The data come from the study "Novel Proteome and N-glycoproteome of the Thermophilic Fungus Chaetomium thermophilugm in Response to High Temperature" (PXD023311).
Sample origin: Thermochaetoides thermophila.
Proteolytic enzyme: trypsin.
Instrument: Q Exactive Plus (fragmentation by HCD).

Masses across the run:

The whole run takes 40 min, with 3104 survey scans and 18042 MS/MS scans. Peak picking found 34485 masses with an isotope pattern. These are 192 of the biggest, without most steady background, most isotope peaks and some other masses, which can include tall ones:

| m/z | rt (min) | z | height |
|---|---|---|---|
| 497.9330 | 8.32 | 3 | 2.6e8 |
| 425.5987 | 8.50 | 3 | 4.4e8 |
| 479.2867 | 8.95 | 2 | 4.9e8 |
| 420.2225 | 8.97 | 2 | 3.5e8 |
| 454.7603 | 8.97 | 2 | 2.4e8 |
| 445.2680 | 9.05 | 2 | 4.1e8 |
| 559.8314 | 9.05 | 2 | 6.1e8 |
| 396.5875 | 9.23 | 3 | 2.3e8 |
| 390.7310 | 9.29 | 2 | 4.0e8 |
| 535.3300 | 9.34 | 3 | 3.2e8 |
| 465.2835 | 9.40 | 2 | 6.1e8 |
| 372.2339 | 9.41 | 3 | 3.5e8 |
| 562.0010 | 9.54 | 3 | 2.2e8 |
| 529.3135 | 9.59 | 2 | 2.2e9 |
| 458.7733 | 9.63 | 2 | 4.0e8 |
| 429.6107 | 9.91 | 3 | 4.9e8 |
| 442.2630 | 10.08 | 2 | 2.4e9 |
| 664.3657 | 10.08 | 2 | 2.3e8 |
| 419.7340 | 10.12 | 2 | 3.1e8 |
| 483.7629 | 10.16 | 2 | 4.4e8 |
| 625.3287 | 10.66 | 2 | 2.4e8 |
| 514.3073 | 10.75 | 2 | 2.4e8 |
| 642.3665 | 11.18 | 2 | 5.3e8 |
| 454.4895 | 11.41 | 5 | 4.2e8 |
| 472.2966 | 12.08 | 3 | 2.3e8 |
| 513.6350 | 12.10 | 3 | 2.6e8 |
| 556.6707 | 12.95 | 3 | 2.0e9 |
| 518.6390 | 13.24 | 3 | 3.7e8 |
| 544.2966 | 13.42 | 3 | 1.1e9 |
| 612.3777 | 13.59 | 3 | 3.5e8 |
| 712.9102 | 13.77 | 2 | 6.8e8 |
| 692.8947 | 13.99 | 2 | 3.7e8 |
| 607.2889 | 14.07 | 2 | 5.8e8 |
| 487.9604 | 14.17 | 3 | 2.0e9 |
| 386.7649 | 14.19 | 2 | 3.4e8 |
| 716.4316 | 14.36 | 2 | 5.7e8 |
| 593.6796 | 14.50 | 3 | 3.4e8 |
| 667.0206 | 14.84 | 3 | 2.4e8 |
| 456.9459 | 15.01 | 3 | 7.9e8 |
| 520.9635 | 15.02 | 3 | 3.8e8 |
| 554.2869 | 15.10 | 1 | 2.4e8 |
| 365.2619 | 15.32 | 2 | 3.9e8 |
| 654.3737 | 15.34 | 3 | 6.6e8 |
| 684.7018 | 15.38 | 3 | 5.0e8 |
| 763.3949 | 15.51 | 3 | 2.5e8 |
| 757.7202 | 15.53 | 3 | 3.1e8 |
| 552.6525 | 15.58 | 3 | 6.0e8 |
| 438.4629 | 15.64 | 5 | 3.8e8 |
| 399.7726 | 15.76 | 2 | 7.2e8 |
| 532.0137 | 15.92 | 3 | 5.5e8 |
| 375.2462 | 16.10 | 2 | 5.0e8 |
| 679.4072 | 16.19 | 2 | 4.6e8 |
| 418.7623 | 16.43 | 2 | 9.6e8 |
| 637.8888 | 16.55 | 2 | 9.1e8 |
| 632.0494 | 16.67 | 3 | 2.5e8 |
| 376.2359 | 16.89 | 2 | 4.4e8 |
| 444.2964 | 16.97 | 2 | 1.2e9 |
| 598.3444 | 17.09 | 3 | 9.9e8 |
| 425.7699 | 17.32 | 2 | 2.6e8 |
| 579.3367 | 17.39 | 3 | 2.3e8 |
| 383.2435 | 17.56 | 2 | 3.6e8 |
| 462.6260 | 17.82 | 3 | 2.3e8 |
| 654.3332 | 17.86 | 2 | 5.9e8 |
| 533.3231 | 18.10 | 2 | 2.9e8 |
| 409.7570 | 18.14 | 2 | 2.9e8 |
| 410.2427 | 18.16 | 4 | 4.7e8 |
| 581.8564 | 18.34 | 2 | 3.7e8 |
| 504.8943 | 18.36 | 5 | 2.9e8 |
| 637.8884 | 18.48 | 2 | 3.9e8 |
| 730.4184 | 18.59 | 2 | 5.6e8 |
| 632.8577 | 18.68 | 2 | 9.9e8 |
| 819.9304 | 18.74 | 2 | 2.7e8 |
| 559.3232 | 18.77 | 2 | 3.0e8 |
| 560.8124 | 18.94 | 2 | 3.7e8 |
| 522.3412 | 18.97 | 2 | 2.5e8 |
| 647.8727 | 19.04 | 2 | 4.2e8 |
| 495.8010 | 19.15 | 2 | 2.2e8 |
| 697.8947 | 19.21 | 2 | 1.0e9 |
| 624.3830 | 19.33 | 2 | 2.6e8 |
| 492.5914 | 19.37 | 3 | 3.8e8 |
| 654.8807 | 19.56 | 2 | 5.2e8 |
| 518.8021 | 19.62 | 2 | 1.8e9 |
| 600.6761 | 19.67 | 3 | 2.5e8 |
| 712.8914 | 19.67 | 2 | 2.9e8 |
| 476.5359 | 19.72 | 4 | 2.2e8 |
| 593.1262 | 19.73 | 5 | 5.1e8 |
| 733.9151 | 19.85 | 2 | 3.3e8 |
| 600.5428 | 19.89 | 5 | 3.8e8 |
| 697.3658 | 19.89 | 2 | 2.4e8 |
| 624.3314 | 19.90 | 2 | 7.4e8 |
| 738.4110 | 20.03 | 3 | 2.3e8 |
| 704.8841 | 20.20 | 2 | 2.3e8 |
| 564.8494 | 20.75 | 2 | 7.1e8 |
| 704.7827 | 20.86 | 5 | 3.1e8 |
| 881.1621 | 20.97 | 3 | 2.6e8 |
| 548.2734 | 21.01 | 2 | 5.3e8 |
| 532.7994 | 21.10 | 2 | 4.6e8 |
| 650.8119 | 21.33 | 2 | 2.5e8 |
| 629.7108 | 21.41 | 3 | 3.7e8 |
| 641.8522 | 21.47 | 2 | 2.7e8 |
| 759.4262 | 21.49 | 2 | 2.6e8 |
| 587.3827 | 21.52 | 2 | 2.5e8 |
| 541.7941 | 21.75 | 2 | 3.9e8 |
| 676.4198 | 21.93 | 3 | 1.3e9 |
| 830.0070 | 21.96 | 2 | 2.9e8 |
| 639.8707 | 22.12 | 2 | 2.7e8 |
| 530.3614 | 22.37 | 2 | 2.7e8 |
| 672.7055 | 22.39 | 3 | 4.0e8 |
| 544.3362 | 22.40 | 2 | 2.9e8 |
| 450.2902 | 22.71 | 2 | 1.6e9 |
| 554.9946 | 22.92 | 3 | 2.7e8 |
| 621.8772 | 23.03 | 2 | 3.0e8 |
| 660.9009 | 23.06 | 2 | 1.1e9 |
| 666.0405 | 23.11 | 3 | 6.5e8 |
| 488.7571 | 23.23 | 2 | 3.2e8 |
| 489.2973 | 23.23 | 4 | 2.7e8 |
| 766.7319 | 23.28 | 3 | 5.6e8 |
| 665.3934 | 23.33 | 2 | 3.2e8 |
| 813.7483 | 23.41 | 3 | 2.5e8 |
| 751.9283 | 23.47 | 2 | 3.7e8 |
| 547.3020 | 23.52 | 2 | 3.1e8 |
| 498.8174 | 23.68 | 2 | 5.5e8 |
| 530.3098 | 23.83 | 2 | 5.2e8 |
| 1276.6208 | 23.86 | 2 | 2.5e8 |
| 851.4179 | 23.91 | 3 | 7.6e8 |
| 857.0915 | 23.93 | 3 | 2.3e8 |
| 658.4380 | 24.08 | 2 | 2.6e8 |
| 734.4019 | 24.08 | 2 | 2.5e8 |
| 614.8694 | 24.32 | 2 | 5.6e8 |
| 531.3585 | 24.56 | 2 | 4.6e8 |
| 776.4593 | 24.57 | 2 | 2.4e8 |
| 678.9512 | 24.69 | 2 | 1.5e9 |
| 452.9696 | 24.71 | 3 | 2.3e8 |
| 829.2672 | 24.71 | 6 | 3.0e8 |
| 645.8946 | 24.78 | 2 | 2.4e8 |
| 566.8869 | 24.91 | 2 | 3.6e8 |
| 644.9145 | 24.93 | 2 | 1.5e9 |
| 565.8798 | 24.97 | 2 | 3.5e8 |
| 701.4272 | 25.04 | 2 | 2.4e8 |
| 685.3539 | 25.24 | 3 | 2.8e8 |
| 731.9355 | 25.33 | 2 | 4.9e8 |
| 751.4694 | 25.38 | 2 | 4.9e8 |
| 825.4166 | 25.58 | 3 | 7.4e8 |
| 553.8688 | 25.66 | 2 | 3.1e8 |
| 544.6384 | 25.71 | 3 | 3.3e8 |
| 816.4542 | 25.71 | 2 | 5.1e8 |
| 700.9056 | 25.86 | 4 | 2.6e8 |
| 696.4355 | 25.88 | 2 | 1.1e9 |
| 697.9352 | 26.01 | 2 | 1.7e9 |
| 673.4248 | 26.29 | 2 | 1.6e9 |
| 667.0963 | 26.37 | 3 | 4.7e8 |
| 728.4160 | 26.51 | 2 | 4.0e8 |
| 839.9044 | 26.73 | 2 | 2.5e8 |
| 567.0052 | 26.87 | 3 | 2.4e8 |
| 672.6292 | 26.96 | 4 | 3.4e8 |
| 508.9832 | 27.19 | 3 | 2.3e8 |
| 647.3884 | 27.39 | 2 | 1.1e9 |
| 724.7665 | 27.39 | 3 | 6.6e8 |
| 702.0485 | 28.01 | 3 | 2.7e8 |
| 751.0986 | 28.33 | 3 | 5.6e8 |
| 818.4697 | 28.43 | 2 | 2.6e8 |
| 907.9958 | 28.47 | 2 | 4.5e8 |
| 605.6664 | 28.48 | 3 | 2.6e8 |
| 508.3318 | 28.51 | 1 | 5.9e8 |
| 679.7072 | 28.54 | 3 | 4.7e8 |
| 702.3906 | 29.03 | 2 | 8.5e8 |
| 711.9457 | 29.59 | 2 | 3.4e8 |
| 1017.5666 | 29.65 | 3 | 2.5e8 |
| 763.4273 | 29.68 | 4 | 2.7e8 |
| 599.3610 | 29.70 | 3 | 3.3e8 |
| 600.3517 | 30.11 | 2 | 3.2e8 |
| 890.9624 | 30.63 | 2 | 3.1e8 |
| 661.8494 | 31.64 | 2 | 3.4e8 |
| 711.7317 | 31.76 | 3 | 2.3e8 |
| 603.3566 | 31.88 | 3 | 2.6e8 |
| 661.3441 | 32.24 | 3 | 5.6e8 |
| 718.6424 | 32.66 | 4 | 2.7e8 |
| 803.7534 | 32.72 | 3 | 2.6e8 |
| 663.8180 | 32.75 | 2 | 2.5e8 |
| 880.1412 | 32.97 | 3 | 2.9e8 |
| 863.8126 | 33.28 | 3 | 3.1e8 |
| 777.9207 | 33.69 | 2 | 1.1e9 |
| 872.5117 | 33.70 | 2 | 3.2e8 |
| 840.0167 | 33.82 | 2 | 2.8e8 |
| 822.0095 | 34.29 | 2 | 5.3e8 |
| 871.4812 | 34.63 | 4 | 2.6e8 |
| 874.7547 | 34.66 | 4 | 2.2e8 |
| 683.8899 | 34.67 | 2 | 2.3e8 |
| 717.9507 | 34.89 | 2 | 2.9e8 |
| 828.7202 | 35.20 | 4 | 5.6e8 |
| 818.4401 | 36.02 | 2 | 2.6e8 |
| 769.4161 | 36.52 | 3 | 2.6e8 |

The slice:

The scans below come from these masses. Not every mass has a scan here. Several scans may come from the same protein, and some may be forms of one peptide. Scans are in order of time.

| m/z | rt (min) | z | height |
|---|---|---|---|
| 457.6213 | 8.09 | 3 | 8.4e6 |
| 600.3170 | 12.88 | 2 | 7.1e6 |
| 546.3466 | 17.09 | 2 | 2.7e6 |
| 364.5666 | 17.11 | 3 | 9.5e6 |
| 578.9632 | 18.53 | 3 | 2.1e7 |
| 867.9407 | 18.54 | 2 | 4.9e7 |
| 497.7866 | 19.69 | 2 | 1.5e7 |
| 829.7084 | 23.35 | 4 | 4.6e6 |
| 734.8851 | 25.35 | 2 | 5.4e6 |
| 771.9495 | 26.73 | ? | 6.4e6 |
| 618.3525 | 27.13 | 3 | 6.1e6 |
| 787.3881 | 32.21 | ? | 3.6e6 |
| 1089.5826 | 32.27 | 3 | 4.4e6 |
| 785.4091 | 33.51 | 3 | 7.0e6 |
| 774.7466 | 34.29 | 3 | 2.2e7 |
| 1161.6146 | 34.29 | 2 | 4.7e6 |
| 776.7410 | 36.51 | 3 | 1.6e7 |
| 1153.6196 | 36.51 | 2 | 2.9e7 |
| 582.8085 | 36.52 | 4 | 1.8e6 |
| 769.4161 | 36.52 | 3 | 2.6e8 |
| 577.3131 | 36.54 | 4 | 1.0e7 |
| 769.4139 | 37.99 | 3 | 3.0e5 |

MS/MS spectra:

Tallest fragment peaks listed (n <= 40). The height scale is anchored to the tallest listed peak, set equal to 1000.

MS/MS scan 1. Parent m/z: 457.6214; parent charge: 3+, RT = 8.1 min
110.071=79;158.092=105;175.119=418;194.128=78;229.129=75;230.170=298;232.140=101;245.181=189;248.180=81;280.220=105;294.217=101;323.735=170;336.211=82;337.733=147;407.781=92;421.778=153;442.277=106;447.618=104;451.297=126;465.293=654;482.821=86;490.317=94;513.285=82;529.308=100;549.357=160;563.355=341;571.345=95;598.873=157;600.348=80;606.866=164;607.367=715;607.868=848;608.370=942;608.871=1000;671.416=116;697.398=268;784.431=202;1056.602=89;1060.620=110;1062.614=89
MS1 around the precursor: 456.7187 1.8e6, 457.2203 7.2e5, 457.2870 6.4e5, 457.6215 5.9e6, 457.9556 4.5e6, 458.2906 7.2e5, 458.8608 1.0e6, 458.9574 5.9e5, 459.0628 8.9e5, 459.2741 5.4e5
Call: [TMT6plex]-K[TMT6plex]SPASPVAR (prob. 99%)
Source protein: Uncharacterized protein (CTHT_0057340, G0SCI4, Chaetomium thermophilum)
What each peak is:
110.071=79 = unassigned;158.092=105 = y(1)-NH3;175.119=418 = y(1);194.128=78 = unassigned;229.129=75 = y(2)-NH3;230.170=298 = whole tag;232.140=101 = unassigned;245.181=189 = unassigned;248.180=81 = unassigned;280.220=105 = unassigned;294.217=101 = b(1)++;323.735=170 = unassigned;336.211=82 = unassigned;337.733=147 = b(2)++;407.781=92 = unassigned;421.778=153 = b(4)++;442.277=106 = y(4);447.618=104 = unassigned;451.297=126 = unassigned;465.293=654 = b(5)++;482.821=86 = unassigned;490.317=94 = unassigned;513.285=82 = unassigned;529.308=100 = y(5);549.357=160 = unassigned;563.355=341 = b(7)++;571.345=95 = unassigned;598.873=157 = b(8)++;600.348=80 = y(6);606.866=164 = unassigned;607.367=715 = unassigned;607.868=848 = unassigned;608.370=942 = unassigned;608.871=1000 = unassigned;671.416=116 = unassigned;697.398=268 = y(7);784.431=202 = y(8);1056.602=89 = unassigned;1060.620=110 = unassigned;1062.614=89 = unassigned

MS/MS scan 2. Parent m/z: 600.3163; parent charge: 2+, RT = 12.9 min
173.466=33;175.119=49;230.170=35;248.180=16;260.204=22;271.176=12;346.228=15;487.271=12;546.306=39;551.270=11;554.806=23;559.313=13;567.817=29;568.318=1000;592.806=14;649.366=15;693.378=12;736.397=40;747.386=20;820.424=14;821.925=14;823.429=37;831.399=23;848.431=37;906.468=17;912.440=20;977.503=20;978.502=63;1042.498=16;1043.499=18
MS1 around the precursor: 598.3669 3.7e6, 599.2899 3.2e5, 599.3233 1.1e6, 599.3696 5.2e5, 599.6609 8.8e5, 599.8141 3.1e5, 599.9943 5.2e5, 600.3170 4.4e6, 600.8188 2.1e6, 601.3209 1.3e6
Call: [TMT6plex]-M[Oxidation]SSPYTIR (prob. 90%)
Source protein: Inorganic pyrophosphatase (CTHT_0054290, G0SBP3, Chaetomium thermophilum)
What each peak is:
173.466=33 = unassigned;175.119=49 = y(1);230.170=35 = whole tag;248.180=16 = unassigned;260.204=22 = unassigned;271.176=12 = y(2)-NH3;346.228=15 = unassigned;487.271=12 = b(3)-CH4SO;546.306=39 = unassigned;551.270=11 = b(3);554.806=23 = unassigned;559.313=13 = unassigned;567.817=29 = unassigned;568.318=1000 = parent-CH4SO++;592.806=14 = unassigned;649.366=15 = y(5);693.378=12 = unassigned;736.397=40 = y(6);747.386=20 = b(5)-CH4SO;820.424=14 = unassigned;821.925=14 = unassigned;823.429=37 = y(7);831.399=23 = unassigned;848.431=37 = b(6)-CH4SO;906.468=17 = unassigned;912.440=20 = b(6);977.503=20 = unassigned;978.502=63 = unassigned;1042.498=16 = unassigned;1043.499=18 = unassigned

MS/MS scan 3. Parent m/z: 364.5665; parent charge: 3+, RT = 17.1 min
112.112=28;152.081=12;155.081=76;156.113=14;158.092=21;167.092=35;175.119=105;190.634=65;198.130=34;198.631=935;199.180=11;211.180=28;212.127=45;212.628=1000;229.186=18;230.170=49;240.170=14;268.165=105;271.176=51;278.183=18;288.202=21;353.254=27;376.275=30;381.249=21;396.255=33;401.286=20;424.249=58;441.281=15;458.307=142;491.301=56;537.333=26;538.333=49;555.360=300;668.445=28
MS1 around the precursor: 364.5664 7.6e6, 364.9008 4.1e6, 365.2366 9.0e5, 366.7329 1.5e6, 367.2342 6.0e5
Call: [TMT6plex]-H[Carbamidomethyl]LPGLLR (prob. 90%)
Source protein: Inorganic pyrophosphatase (CTHT_0054290, G0SBP3, Chaetomium thermophilum)
What each peak is:
112.112=28 = unassigned;152.081=12 = unassigned;155.081=76 = internal PG;156.113=14 = unassigned;158.092=21 = y(1)-NH3;167.092=35 = unassigned;175.119=105 = y(1);190.634=65 = unassigned;198.130=34 = unassigned;198.631=935 = unassigned;199.180=11 = unassigned;211.180=28 = unassigned;212.127=45 = unassigned;212.628=1000 = b(1)++;229.186=18 = unassigned;230.170=49 = whole tag;240.170=14 = unassigned;268.165=105 = internal LPG;271.176=51 = y(2)-NH3;278.183=18 = y(5)++;288.202=21 = y(2);353.254=27 = unassigned;376.275=30 = unassigned;381.249=21 = internal LPGL;396.255=33 = a(1);401.286=20 = y(3);424.249=58 = b(1);441.281=15 = y(4)-NH3;458.307=142 = y(4);491.301=56 = unassigned;537.333=26 = b(2);538.333=49 = y(5)-NH3;555.360=300 = y(5);668.445=28 = y(6)

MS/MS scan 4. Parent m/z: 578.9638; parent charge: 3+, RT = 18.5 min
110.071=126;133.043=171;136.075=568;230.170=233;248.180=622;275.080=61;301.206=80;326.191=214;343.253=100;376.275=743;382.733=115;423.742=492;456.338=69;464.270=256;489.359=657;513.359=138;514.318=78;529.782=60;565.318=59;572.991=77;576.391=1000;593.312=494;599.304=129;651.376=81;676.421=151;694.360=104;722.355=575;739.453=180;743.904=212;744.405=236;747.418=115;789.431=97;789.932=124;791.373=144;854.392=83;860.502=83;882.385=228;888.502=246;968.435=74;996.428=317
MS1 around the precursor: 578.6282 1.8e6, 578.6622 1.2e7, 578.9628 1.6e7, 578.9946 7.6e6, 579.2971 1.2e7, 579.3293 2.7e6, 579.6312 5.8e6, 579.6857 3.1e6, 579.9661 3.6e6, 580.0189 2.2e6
Call: [TMT6plex]-AYEEC[Carbamidomethyl]NYSLK[TMT6plex] (prob. 99%)
Source protein: MICOS complex subunit MIC10 (CTHT_0022940, G0S4I4, Chaetomium thermophilum)
What each peak is:
110.071=126 = unassigned;133.043=171 = immonium C(cam);136.075=568 = immonium Y;230.170=233 = whole tag;248.180=622 = unassigned;275.080=61 = internal C[Carbamidomethyl]N;301.206=80 = b(1);326.191=214 = unassigned;343.253=100 = unassigned;376.275=743 = y(1);382.733=115 = unassigned;423.742=492 = unassigned;456.338=69 = unassigned;464.270=256 = b(2);489.359=657 = y(2);513.359=138 = unassigned;514.318=78 = unassigned;529.782=60 = unassigned;565.318=59 = a(3);572.991=77 = unassigned;576.391=1000 = y(3);593.312=494 = b(3);599.304=129 = unassigned;651.376=81 = unassigned;676.421=151 = unassigned;694.360=104 = a(4);722.355=575 = b(4);739.453=180 = y(4);743.904=212 = unassigned;744.405=236 = unassigned;747.418=115 = unassigned;789.431=97 = unassigned;789.932=124 = unassigned;791.373=144 = unassigned;854.392=83 = a(5);860.502=83 = unassigned;882.385=228 = b(5);888.502=246 = unassigned;968.435=74 = a(6);996.428=317 = b(6)

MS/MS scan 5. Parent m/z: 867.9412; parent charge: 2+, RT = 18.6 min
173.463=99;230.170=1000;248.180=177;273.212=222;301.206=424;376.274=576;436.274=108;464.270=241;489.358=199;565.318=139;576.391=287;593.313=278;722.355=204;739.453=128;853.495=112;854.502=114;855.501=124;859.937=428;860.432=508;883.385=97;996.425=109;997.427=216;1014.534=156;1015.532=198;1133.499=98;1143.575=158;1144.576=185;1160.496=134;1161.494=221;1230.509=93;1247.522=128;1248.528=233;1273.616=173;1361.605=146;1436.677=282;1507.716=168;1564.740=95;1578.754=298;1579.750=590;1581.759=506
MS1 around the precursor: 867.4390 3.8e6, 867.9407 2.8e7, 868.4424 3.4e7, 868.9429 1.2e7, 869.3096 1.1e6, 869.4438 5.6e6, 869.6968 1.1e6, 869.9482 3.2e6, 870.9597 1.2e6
Same neutral mass as scan 4, in a different charge state and at about the same time. Shared peaks include scan 4's b(2), b(3), b(4), b(6), y(1), y(2), y(3) and y(4).
Call: [TMT6plex]-AYEEC[Carbamidomethyl]NYSLK[TMT6plex] (prob. 99%)
Source protein: MICOS complex subunit MIC10 (CTHT_0022940, G0S4I4, Chaetomium thermophilum)
What each peak is:
173.463=99 = unassigned;230.170=1000 = whole tag;248.180=177 = unassigned;273.212=222 = a(1);301.206=424 = b(1);376.274=576 = y(1);436.274=108 = a(2);464.270=241 = b(2);489.358=199 = y(2);565.318=139 = a(3);576.391=287 = y(3);593.313=278 = b(3);722.355=204 = b(4);739.453=128 = y(4);853.495=112 = y(5);854.502=114 = y(5) M+1;855.501=124 = y(5) M+2;859.937=428 = unassigned;860.432=508 = unassigned;883.385=97 = unassigned;996.425=109 = b(6);997.427=216 = unassigned;1014.534=156 = unassigned;1015.532=198 = unassigned;1133.499=98 = unassigned;1143.575=158 = unassigned;1144.576=185 = unassigned;1160.496=134 = unassigned;1161.494=221 = unassigned;1230.509=93 = unassigned;1247.522=128 = unassigned;1248.528=233 = unassigned;1273.616=173 = unassigned;1361.605=146 = unassigned;1436.677=282 = unassigned;1507.716=168 = unassigned;1564.740=95 = unassigned;1578.754=298 = unassigned;1579.750=590 = unassigned;1581.759=506 = unassigned

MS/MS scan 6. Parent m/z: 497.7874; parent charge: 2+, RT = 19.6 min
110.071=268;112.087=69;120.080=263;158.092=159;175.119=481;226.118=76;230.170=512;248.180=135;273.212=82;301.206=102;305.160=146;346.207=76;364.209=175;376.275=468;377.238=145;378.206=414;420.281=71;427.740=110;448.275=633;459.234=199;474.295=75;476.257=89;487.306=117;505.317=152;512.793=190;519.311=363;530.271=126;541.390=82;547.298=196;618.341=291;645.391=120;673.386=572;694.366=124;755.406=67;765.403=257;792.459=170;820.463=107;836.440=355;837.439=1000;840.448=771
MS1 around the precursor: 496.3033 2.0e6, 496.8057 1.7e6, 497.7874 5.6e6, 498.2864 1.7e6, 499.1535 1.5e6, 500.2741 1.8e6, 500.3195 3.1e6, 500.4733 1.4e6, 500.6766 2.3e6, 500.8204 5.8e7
Call: [TMT6plex]-AFAPGFR (prob. 99%)
Source protein: CBM1 domain-containing protein (CTHT_0021880, G0S3N4, Chaetomium thermophilum)
What each peak is:
110.071=268 = unassigned;112.087=69 = immonium R-NH3;120.080=263 = immonium F;158.092=159 = y(1)-NH3;175.119=481 = y(1);226.118=76 = internal APG;230.170=512 = whole tag;248.180=135 = unassigned;273.212=82 = a(1);301.206=102 = b(1);305.160=146 = y(2)-NH3;346.207=76 = unassigned;364.209=175 = unassigned;376.275=468 = unassigned;377.238=145 = unassigned;378.206=414 = unassigned;420.281=71 = a(2);427.740=110 = unassigned;448.275=633 = b(2);459.234=199 = y(4)-NH3;474.295=75 = unassigned;476.257=89 = y(4);487.306=117 = unassigned;505.317=152 = unassigned;512.793=190 = unassigned;519.311=363 = b(3);530.271=126 = y(5)-NH3;541.390=82 = unassigned;547.298=196 = y(5);618.341=291 = unassigned;645.391=120 = a(5);673.386=572 = b(5);694.366=124 = y(6);755.406=67 = unassigned;765.403=257 = unassigned;792.459=170 = unassigned;820.463=107 = unassigned;836.440=355 = unassigned;837.439=1000 = unassigned;840.448=771 = unassigned

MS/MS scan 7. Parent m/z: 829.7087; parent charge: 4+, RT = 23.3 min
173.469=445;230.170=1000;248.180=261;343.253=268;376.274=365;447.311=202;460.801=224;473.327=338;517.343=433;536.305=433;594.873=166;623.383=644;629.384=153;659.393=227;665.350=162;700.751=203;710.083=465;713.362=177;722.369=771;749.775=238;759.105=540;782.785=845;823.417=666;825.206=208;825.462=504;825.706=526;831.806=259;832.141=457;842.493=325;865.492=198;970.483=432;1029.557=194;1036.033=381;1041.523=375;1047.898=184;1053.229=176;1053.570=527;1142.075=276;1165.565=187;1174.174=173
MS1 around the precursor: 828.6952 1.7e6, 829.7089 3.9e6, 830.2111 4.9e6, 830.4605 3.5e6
Call: unknown

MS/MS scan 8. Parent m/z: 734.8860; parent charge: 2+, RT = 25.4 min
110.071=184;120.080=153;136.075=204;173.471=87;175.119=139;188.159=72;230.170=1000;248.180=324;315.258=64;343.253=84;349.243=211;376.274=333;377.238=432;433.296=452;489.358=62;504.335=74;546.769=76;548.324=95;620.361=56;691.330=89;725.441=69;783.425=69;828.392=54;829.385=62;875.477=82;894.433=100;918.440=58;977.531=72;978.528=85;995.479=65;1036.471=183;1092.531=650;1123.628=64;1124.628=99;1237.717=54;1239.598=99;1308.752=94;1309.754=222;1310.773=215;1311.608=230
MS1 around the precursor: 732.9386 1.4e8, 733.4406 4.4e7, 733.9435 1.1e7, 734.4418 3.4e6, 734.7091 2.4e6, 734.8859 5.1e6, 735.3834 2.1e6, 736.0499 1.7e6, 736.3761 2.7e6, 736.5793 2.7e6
Call: [TMT6plex]-FPTC[Carbamidomethyl]WDGK[TMT6plex] (prob. 90%)
Source protein: CBM1 domain-containing protein (CTHT_0021880, G0S3N4, Chaetomium thermophilum)
What each peak is:
110.071=184 = unassigned;120.080=153 = immonium F;136.075=204 = unassigned;173.471=87 = unassigned;175.119=139 = unassigned;188.159=72 = unassigned;230.170=1000 = whole tag;248.180=324 = unassigned;315.258=64 = unassigned;343.253=84 = unassigned;349.243=211 = a(1);376.274=333 = y(1);377.238=432 = b(1);433.296=452 = y(2);489.358=62 = unassigned;504.335=74 = unassigned;546.769=76 = y(7)++;548.324=95 = y(3);620.361=56 = unassigned;691.330=89 = unassigned;725.441=69 = unassigned;783.425=69 = unassigned;828.392=54 = unassigned;829.385=62 = unassigned;875.477=82 = unassigned;894.433=100 = y(5);918.440=58 = unassigned;977.531=72 = unassigned;978.528=85 = unassigned;995.479=65 = y(6);1036.471=183 = b(6);1092.531=650 = y(7);1123.628=64 = unassigned;1124.628=99 = unassigned;1237.717=54 = unassigned;1239.598=99 = unassigned;1308.752=94 = unassigned;1309.754=222 = unassigned;1310.773=215 = unassigned;1311.608=230 = unassigned

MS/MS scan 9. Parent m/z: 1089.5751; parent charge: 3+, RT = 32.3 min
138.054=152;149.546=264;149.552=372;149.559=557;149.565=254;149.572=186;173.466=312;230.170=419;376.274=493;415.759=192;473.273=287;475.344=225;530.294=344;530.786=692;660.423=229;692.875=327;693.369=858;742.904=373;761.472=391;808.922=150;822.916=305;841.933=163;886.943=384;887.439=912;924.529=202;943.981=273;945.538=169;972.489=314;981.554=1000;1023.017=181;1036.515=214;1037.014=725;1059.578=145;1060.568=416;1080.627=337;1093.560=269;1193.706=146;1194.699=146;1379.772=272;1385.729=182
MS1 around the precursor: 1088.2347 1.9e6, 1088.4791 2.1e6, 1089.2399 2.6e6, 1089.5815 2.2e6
Call: [TMT6plex]-AK[TMT6plex]GDN[Deamidated]DPLDVC[Carbamidomethyl]EIGELVGYTGQVK[TMT6plex] with an M+1 precursor (prob. 90%)
Source protein: Inorganic pyrophosphatase (CTHT_0054290, G0SBP3, Chaetomium thermophilum)
What each peak is:
138.054=152 = unassigned;149.546=264 = unassigned;149.552=372 = unassigned;149.559=557 = unassigned;149.565=254 = unassigned;149.572=186 = unassigned;173.466=312 = unassigned;230.170=419 = whole tag;376.274=493 = y(1);415.759=192 = b(4)++;473.273=287 = b(5)++;475.344=225 = y(2);530.294=344 = unassigned;530.786=692 = b(6)++;660.423=229 = y(4);692.875=327 = unassigned;693.369=858 = b(9)++;742.904=373 = b(10)++;761.472=391 = y(5);808.922=150 = unassigned;822.916=305 = b(11)++;841.933=163 = unassigned;886.943=384 = unassigned;887.439=912 = b(12)++;924.529=202 = y(6);943.981=273 = b(13)++;945.538=169 = b(5);972.489=314 = b(14)++;981.554=1000 = y(7);1023.017=181 = unassigned;1036.515=214 = unassigned;1037.014=725 = b(15)++;1059.578=145 = unassigned;1060.568=416 = b(6);1080.627=337 = y(8);1093.560=269 = b(16)++;1193.706=146 = y(9);1194.699=146 = unassigned;1379.772=272 = y(11);1385.729=182 = b(9)

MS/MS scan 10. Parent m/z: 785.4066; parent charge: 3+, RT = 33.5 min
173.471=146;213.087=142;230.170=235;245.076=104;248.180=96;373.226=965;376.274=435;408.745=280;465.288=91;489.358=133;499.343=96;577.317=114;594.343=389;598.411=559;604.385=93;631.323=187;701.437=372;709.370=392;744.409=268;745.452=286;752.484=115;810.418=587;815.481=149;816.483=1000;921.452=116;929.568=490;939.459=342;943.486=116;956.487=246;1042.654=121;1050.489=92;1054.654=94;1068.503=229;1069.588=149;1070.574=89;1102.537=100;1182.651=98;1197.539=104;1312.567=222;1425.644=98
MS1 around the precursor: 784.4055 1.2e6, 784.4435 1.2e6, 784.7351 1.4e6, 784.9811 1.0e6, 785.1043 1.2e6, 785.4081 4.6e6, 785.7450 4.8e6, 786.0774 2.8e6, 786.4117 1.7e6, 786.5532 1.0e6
Call: [TMT6plex]-VLGVM[Oxidation]ALLDEEETDW[Dioxidation]K[TMT6plex] (prob. 90%)
Source protein: Inorganic pyrophosphatase (CTHT_0054290, G0SBP3, Chaetomium thermophilum)
What each peak is:
173.471=146 = unassigned;213.087=142 = unassigned;230.170=235 = whole tag;245.076=104 = internal DE;248.180=96 = unassigned;373.226=965 = unassigned;376.274=435 = y(1);408.745=280 = unassigned;465.288=91 = unassigned;489.358=133 = unassigned;499.343=96 = b(3);577.317=114 = y(2)-NH3;594.343=389 = y(2);598.411=559 = b(4);604.385=93 = unassigned;631.323=187 = unassigned;701.437=372 = unassigned;709.370=392 = y(3);744.409=268 = unassigned;745.452=286 = b(5);752.484=115 = b(6)-CH4SO;810.418=587 = y(4);815.481=149 = unassigned;816.483=1000 = b(6);921.452=116 = y(5)-H2O;929.568=490 = b(7);939.459=342 = y(5);943.486=116 = unassigned;956.487=246 = unassigned;1042.654=121 = b(8);1050.489=92 = y(6)-H2O;1054.654=94 = unassigned;1068.503=229 = y(6);1069.588=149 = unassigned;1070.574=89 = unassigned;1102.537=100 = unassigned;1182.651=98 = unassigned;1197.539=104 = y(7);1312.567=222 = y(8);1425.644=98 = y(9)

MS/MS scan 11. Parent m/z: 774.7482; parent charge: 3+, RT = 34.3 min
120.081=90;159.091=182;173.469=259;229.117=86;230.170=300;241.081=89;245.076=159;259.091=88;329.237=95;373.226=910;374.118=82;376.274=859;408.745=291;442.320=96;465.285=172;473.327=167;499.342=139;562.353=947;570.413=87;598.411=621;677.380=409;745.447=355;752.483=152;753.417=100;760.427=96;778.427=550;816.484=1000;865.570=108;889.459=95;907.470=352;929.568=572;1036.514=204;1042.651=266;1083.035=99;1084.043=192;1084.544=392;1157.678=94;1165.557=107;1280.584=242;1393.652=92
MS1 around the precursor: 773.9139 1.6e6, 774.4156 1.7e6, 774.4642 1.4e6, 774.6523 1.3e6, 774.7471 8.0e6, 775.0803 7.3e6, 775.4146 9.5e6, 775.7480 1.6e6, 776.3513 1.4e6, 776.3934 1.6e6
Against scan 10, this peptide measures about 31.98 Da lighter. Recurring here: scan 10's b(3), b(4), b(5), b(6), b(7), b(8) and y(1). Moved by the same mass: that scan's y(3) to 677.380, y(4) to 778.427, y(5) to 907.470, y(6) to 1036.514, y(7) to 1165.557.
Call: [TMT6plex]-VLGVM[Oxidation]ALLDEEETDWK[TMT6plex] (prob. 99%)
Source protein: Inorganic pyrophosphatase (CTHT_0054290, G0SBP3, Chaetomium thermophilum)
What each peak is:
120.081=90 = unassigned;159.091=182 = immonium W;173.469=259 = unassigned;229.117=86 = internal LD;230.170=300 = whole tag;241.081=89 = internal EE-H2O;245.076=159 = internal DE;259.091=88 = internal EE;329.237=95 = b(1);373.226=910 = unassigned;374.118=82 = internal DEE;376.274=859 = y(1);408.745=291 = unassigned;442.320=96 = b(2);465.285=172 = unassigned;473.327=167 = unassigned;499.342=139 = b(3);562.353=947 = y(2);570.413=87 = a(4);598.411=621 = b(4);677.380=409 = y(3);745.447=355 = b(5);752.483=152 = b(6)-CH4SO;753.417=100 = parent-CH4SO+++;760.427=96 = unassigned;778.427=550 = y(4);816.484=1000 = b(6);865.570=108 = b(7)-CH4SO;889.459=95 = y(5)-H2O;907.470=352 = y(5);929.568=572 = b(7);1036.514=204 = y(6);1042.651=266 = b(8);1083.035=99 = unassigned;1084.043=192 = unassigned;1084.544=392 = unassigned;1157.678=94 = b(9);1165.557=107 = y(7);1280.584=242 = y(8);1393.652=92 = y(9)

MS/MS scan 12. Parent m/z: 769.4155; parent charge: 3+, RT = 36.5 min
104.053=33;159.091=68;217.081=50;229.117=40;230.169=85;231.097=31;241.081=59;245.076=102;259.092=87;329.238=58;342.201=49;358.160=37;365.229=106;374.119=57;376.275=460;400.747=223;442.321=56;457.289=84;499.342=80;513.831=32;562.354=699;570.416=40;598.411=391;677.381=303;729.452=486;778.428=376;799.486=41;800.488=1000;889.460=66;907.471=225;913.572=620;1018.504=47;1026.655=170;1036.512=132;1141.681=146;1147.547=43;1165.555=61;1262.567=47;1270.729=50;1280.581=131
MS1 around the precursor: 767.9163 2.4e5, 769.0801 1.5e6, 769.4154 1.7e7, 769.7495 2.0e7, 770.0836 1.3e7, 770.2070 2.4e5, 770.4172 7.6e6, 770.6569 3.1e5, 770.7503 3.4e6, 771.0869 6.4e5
Compared with scan 11, the neutral mass is about 16.00 Da lighter. Recurring here: that scan's y(1), y(2), y(3), y(4), y(5), y(6), y(7) and y(8). Shifted by that mass: scan 11's b(5) to 729.452, b(6) to 800.488, b(7) to 913.572, b(8) to 1026.655, b(9) to 1141.681.
Call: [TMT6plex]-VLGVMALLDEEETDWK[TMT6plex] (prob. 99%)
Source protein: Inorganic pyrophosphatase (CTHT_0054290, G0SBP3, Chaetomium thermophilum)
What each peak is:
104.053=33 = immonium M;159.091=68 = immonium W;217.081=50 = internal TD;229.117=40 = internal LD;230.169=85 = whole tag;231.097=31 = internal ET;241.081=59 = internal EE-H2O;245.076=102 = internal DE;259.092=87 = internal EE;329.238=58 = b(1);342.201=49 = internal LLD;358.160=37 = internal LDE;365.229=106 = unassigned;374.119=57 = internal DEE;376.275=460 = y(1);400.747=223 = unassigned;442.321=56 = b(2);457.289=84 = unassigned;499.342=80 = b(3);513.831=32 = unassigned;562.354=699 = y(2);570.416=40 = a(4);598.411=391 = b(4);677.381=303 = y(3);729.452=486 = b(5);778.428=376 = y(4);799.486=41 = unassigned;800.488=1000 = b(6);889.460=66 = y(5)-H2O;907.471=225 = y(5);913.572=620 = b(7);1018.504=47 = y(6)-H2O;1026.655=170 = b(8);1036.512=132 = y(6);1141.681=146 = b(9);1147.547=43 = y(7)-H2O;1165.555=61 = y(7);1262.567=47 = y(8)-H2O;1270.729=50 = b(10);1280.581=131 = y(8)

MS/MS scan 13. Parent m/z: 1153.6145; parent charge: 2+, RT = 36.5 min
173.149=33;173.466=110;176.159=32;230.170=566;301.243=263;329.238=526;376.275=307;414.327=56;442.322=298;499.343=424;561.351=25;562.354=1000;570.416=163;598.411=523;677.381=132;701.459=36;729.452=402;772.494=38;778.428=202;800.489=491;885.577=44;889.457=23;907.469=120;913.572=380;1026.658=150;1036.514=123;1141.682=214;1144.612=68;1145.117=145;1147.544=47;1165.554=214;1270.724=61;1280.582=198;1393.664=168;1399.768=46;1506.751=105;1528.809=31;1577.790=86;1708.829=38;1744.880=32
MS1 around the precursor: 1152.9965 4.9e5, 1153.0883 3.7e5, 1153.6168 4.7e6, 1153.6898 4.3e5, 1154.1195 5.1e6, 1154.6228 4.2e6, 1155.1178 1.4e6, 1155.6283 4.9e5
Same neutral mass as scan 12, at another charge and at about the same time. The peaks in common include scan 12's y(1), y(2), y(3), y(4), y(5), y(6), y(7) and y(8).
Call: [TMT6plex]-VLGVMALLDEEETDWK[TMT6plex] (prob. 99%)
Source protein: Inorganic pyrophosphatase (CTHT_0054290, G0SBP3, Chaetomium thermophilum)
What each peak is:
173.149=33 = unassigned;173.466=110 = unassigned;176.159=32 = unassigned;230.170=566 = whole tag;301.243=263 = a(1);329.238=526 = b(1);376.275=307 = y(1);414.327=56 = a(2);442.322=298 = b(2);499.343=424 = b(3);561.351=25 = unassigned;562.354=1000 = y(2);570.416=163 = a(4);598.411=523 = b(4);677.381=132 = y(3);701.459=36 = a(5);729.452=402 = b(5);772.494=38 = a(6);778.428=202 = y(4);800.489=491 = b(6);885.577=44 = a(7);889.457=23 = y(5)-H2O;907.469=120 = y(5);913.572=380 = b(7);1026.658=150 = b(8);1036.514=123 = y(6);1141.682=214 = b(9);1144.612=68 = parent-H2O++;1145.117=145 = parent-H2O++ M+1;1147.544=47 = y(7)-H2O;1165.554=214 = y(7);1270.724=61 = b(10);1280.582=198 = y(8);1393.664=168 = y(9);1399.768=46 = b(11);1506.751=105 = y(10);1528.809=31 = b(12);1577.790=86 = y(11);1708.829=38 = y(12);1744.880=32 = b(14)

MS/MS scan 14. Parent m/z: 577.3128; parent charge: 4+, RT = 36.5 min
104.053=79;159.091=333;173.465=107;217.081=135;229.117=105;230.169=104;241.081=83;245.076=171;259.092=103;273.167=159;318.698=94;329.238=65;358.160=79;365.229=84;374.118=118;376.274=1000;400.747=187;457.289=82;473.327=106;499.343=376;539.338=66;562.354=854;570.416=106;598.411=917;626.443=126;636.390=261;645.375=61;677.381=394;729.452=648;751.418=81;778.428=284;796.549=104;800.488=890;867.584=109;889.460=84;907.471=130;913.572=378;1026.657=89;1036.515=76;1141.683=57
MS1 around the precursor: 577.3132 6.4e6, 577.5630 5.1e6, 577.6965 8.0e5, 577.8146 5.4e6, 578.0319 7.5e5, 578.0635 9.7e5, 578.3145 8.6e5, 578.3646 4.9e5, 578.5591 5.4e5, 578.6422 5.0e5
The same neutral mass as scan 12, at another charge and at about the same time. Recurring here: that scan's b(8), b(9), y(1), y(2), y(3), y(4), y(5) and y(6).
Call: [TMT6plex]-VLGVMALLDEEETDWK[TMT6plex] (prob. 99%)
Source protein: Inorganic pyrophosphatase (CTHT_0054290, G0SBP3, Chaetomium thermophilum)
What each peak is:
104.053=79 = immonium M;159.091=333 = immonium W;173.465=107 = unassigned;217.081=135 = internal TD;229.117=105 = internal LD;230.169=104 = whole tag;241.081=83 = internal EE-H2O;245.076=171 = internal DE;259.092=103 = internal EE;273.167=159 = y(2)-NH3++;318.698=94 = unassigned;329.238=65 = b(1);358.160=79 = internal LDE;365.229=84 = unassigned;374.118=118 = internal DEE;376.274=1000 = y(1);400.747=187 = unassigned;457.289=82 = unassigned;473.327=106 = unassigned;499.343=376 = b(3);539.338=66 = unassigned;562.354=854 = y(2);570.416=106 = a(4);598.411=917 = b(4);626.443=126 = unassigned;636.390=261 = unassigned;645.375=61 = unassigned;677.381=394 = y(3);729.452=648 = b(5);751.418=81 = unassigned;778.428=284 = y(4);796.549=104 = unassigned;800.488=890 = b(6);867.584=109 = unassigned;889.460=84 = y(5)-H2O;907.471=130 = y(5);913.572=378 = b(7);1026.657=89 = b(8);1036.515=76 = y(6);1141.683=57 = b(9)

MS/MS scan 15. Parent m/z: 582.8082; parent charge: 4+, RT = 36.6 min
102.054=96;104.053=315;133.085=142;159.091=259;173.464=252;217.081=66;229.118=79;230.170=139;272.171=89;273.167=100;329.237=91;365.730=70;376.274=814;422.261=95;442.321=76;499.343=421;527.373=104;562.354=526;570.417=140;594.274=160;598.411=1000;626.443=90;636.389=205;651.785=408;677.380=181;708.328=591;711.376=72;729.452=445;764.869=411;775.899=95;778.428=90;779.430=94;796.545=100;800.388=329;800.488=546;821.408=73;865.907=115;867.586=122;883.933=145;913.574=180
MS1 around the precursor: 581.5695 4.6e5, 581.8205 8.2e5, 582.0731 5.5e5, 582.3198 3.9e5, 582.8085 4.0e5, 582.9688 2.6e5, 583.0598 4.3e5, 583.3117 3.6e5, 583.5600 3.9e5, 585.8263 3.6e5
Compared with scan 12, the neutral mass is about 21.98 Da heavier. The peaks in common include that scan's b(4), b(5), b(6), b(7), y(1), y(2), y(3) and y(4).
Call: [TMT6plex]-VLGVMALLDEEETDWK[TMT6plex] + a sodium ion in place of a proton (+21.982 Da) (site open) (prob. 90%)
Source protein: Inorganic pyrophosphatase (CTHT_0054290, G0SBP3, Chaetomium thermophilum)
What each peak is:
102.054=96 = immonium E;104.053=315 = immonium M;133.085=142 = unassigned;159.091=259 = immonium W;173.464=252 = unassigned;217.081=66 = internal TD;229.118=79 = internal LD;230.170=139 = whole tag;272.171=89 = unassigned;273.167=100 = y(2)-NH3++;329.237=91 = b(1);365.730=70 = unassigned;376.274=814 = y(1);422.261=95 = unassigned;442.321=76 = b(2);499.343=421 = b(3);527.373=104 = unassigned;562.354=526 = y(2);570.417=140 = a(4);594.274=160 = y(7)++;598.411=1000 = b(4);626.443=90 = unassigned;636.389=205 = unassigned;651.785=408 = y(8)++;677.380=181 = y(3);708.328=591 = y(9)++;711.376=72 = unassigned;729.452=445 = b(5);764.869=411 = y(10)++;775.899=95 = unassigned;778.428=90 = y(4);779.430=94 = unassigned;796.545=100 = unassigned;800.388=329 = y(11)++;800.488=546 = b(6);821.408=73 = unassigned;865.907=115 = y(12)++;867.586=122 = unassigned;883.933=145 = unassigned;913.574=180 = b(7)

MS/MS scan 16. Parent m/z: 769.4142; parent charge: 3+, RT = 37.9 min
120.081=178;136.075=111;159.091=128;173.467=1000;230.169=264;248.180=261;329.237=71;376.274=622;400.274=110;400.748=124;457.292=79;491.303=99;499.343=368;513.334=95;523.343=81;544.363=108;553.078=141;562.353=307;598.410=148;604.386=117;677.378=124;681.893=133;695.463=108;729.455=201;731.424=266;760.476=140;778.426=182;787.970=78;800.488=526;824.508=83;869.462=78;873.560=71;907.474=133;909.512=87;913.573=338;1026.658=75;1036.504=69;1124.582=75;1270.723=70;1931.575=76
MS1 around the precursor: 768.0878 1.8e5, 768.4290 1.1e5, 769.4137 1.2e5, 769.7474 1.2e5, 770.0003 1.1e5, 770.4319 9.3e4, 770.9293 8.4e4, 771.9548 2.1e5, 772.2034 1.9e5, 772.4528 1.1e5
Same neutral mass as scan 14, at another charge. The peaks in common include that scan's b(7), b(8), y(1), y(2), y(3), y(4), y(5) and y(6).
Call: [TMT6plex]-VLGVMALLDEEETDWK[TMT6plex] (prob. 99%)
Source protein: Inorganic pyrophosphatase (CTHT_0054290, G0SBP3, Chaetomium thermophilum)
What each peak is:
120.081=178 = unassigned;136.075=111 = unassigned;159.091=128 = immonium W;173.467=1000 = unassigned;230.169=264 = whole tag;248.180=261 = unassigned;329.237=71 = b(1);376.274=622 = y(1);400.274=110 = unassigned;400.748=124 = unassigned;457.292=79 = unassigned;491.303=99 = unassigned;499.343=368 = b(3);513.334=95 = unassigned;523.343=81 = unassigned;544.363=108 = unassigned;553.078=141 = unassigned;562.353=307 = y(2);598.410=148 = b(4);604.386=117 = unassigned;677.378=124 = y(3);681.893=133 = unassigned;695.463=108 = unassigned;729.455=201 = b(5);731.424=266 = unassigned;760.476=140 = unassigned;778.426=182 = y(4);787.970=78 = unassigned;800.488=526 = b(6);824.508=83 = unassigned;869.462=78 = unassigned;873.560=71 = unassigned;907.474=133 = y(5);909.512=87 = unassigned;913.573=338 = b(7);1026.658=75 = b(8);1036.504=69 = y(6);1124.582=75 = unassigned;1270.723=70 = b(10);1931.575=76 = unassigned

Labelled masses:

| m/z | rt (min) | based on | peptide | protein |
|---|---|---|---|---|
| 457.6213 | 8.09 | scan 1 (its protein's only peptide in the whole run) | [TMT6plex]-K[TMT6plex]SPASPVAR | Uncharacterized protein (G0SCI4) (rests on one peptide) |
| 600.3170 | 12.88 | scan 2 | [TMT6plex]-M[Oxidation]SSPYTIR | Inorganic pyrophosphatase (G0SBP3) |
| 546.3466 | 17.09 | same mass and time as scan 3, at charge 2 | [TMT6plex]-H[Carbamidomethyl]LPGLLR | Inorganic pyrophosphatase (G0SBP3) |
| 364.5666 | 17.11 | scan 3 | [TMT6plex]-H[Carbamidomethyl]LPGLLR | Inorganic pyrophosphatase (G0SBP3) |
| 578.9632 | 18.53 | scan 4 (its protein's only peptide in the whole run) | [TMT6plex]-AYEEC[Carbamidomethyl]NYSLK[TMT6plex] | MICOS complex subunit MIC10 (G0S4I4) (rests on one peptide) |
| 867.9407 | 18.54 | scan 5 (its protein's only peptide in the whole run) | [TMT6plex]-AYEEC[Carbamidomethyl]NYSLK[TMT6plex] | MICOS complex subunit MIC10 (G0S4I4) (rests on one peptide) |
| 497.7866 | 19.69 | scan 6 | [TMT6plex]-AFAPGFR | CBM1 domain-containing protein (G0S3N4) |
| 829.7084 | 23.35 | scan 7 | unlabelled | - |
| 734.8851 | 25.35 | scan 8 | [TMT6plex]-FPTC[Carbamidomethyl]WDGK[TMT6plex] | CBM1 domain-containing protein (G0S3N4) |
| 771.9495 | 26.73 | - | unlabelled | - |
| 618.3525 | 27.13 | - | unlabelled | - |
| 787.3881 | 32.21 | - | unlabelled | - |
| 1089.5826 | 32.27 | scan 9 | [TMT6plex]-AK[TMT6plex]GDN[Deamidated]DPLDVC[Carbamidomethyl]EIGELVGYTGQVK[TMT6plex] with an M+1 precursor | Inorganic pyrophosphatase (G0SBP3) |
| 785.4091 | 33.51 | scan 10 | [TMT6plex]-VLGVM[Oxidation]ALLDEEETDW[Dioxidation]K[TMT6plex] | Inorganic pyrophosphatase (G0SBP3) |
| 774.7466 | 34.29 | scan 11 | [TMT6plex]-VLGVM[Oxidation]ALLDEEETDWK[TMT6plex] | Inorganic pyrophosphatase (G0SBP3) |
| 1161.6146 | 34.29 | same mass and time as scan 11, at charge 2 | [TMT6plex]-VLGVM[Oxidation]ALLDEEETDWK[TMT6plex] | Inorganic pyrophosphatase (G0SBP3) |
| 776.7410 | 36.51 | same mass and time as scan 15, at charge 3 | [TMT6plex]-VLGVMALLDEEETDWK[TMT6plex] plus a sodium ion in place of a proton (+21.982 Da), site not determined | Inorganic pyrophosphatase (G0SBP3) |
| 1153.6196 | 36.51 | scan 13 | [TMT6plex]-VLGVMALLDEEETDWK[TMT6plex] | Inorganic pyrophosphatase (G0SBP3) |
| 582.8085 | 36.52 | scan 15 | [TMT6plex]-VLGVMALLDEEETDWK[TMT6plex] plus a sodium ion in place of a proton (+21.982 Da), site not determined | Inorganic pyrophosphatase (G0SBP3) |
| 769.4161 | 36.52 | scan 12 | [TMT6plex]-VLGVMALLDEEETDWK[TMT6plex] | Inorganic pyrophosphatase (G0SBP3) |
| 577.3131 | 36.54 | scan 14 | [TMT6plex]-VLGVMALLDEEETDWK[TMT6plex] | Inorganic pyrophosphatase (G0SBP3) |
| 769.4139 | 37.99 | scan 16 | [TMT6plex]-VLGVMALLDEEETDWK[TMT6plex] | Inorganic pyrophosphatase (G0SBP3) |

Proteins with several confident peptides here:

- Scans 2, 3, 9, 10, 11, 12, 13, 14, 15 and 16: 4 peptides of Inorganic pyrophosphatase (CTHT_0054290, G0SBP3, Chaetomium thermophilum). These scans cover residues 97-104, 211-234, 238-253 and 276-282 of its 386 residues.
- Scans 6 and 8: 2 peptides of CBM1 domain-containing protein (CTHT_0021880, G0S3N4, Chaetomium thermophilum). These scans cover residues 140-146 and 199-206 of its 408 residues.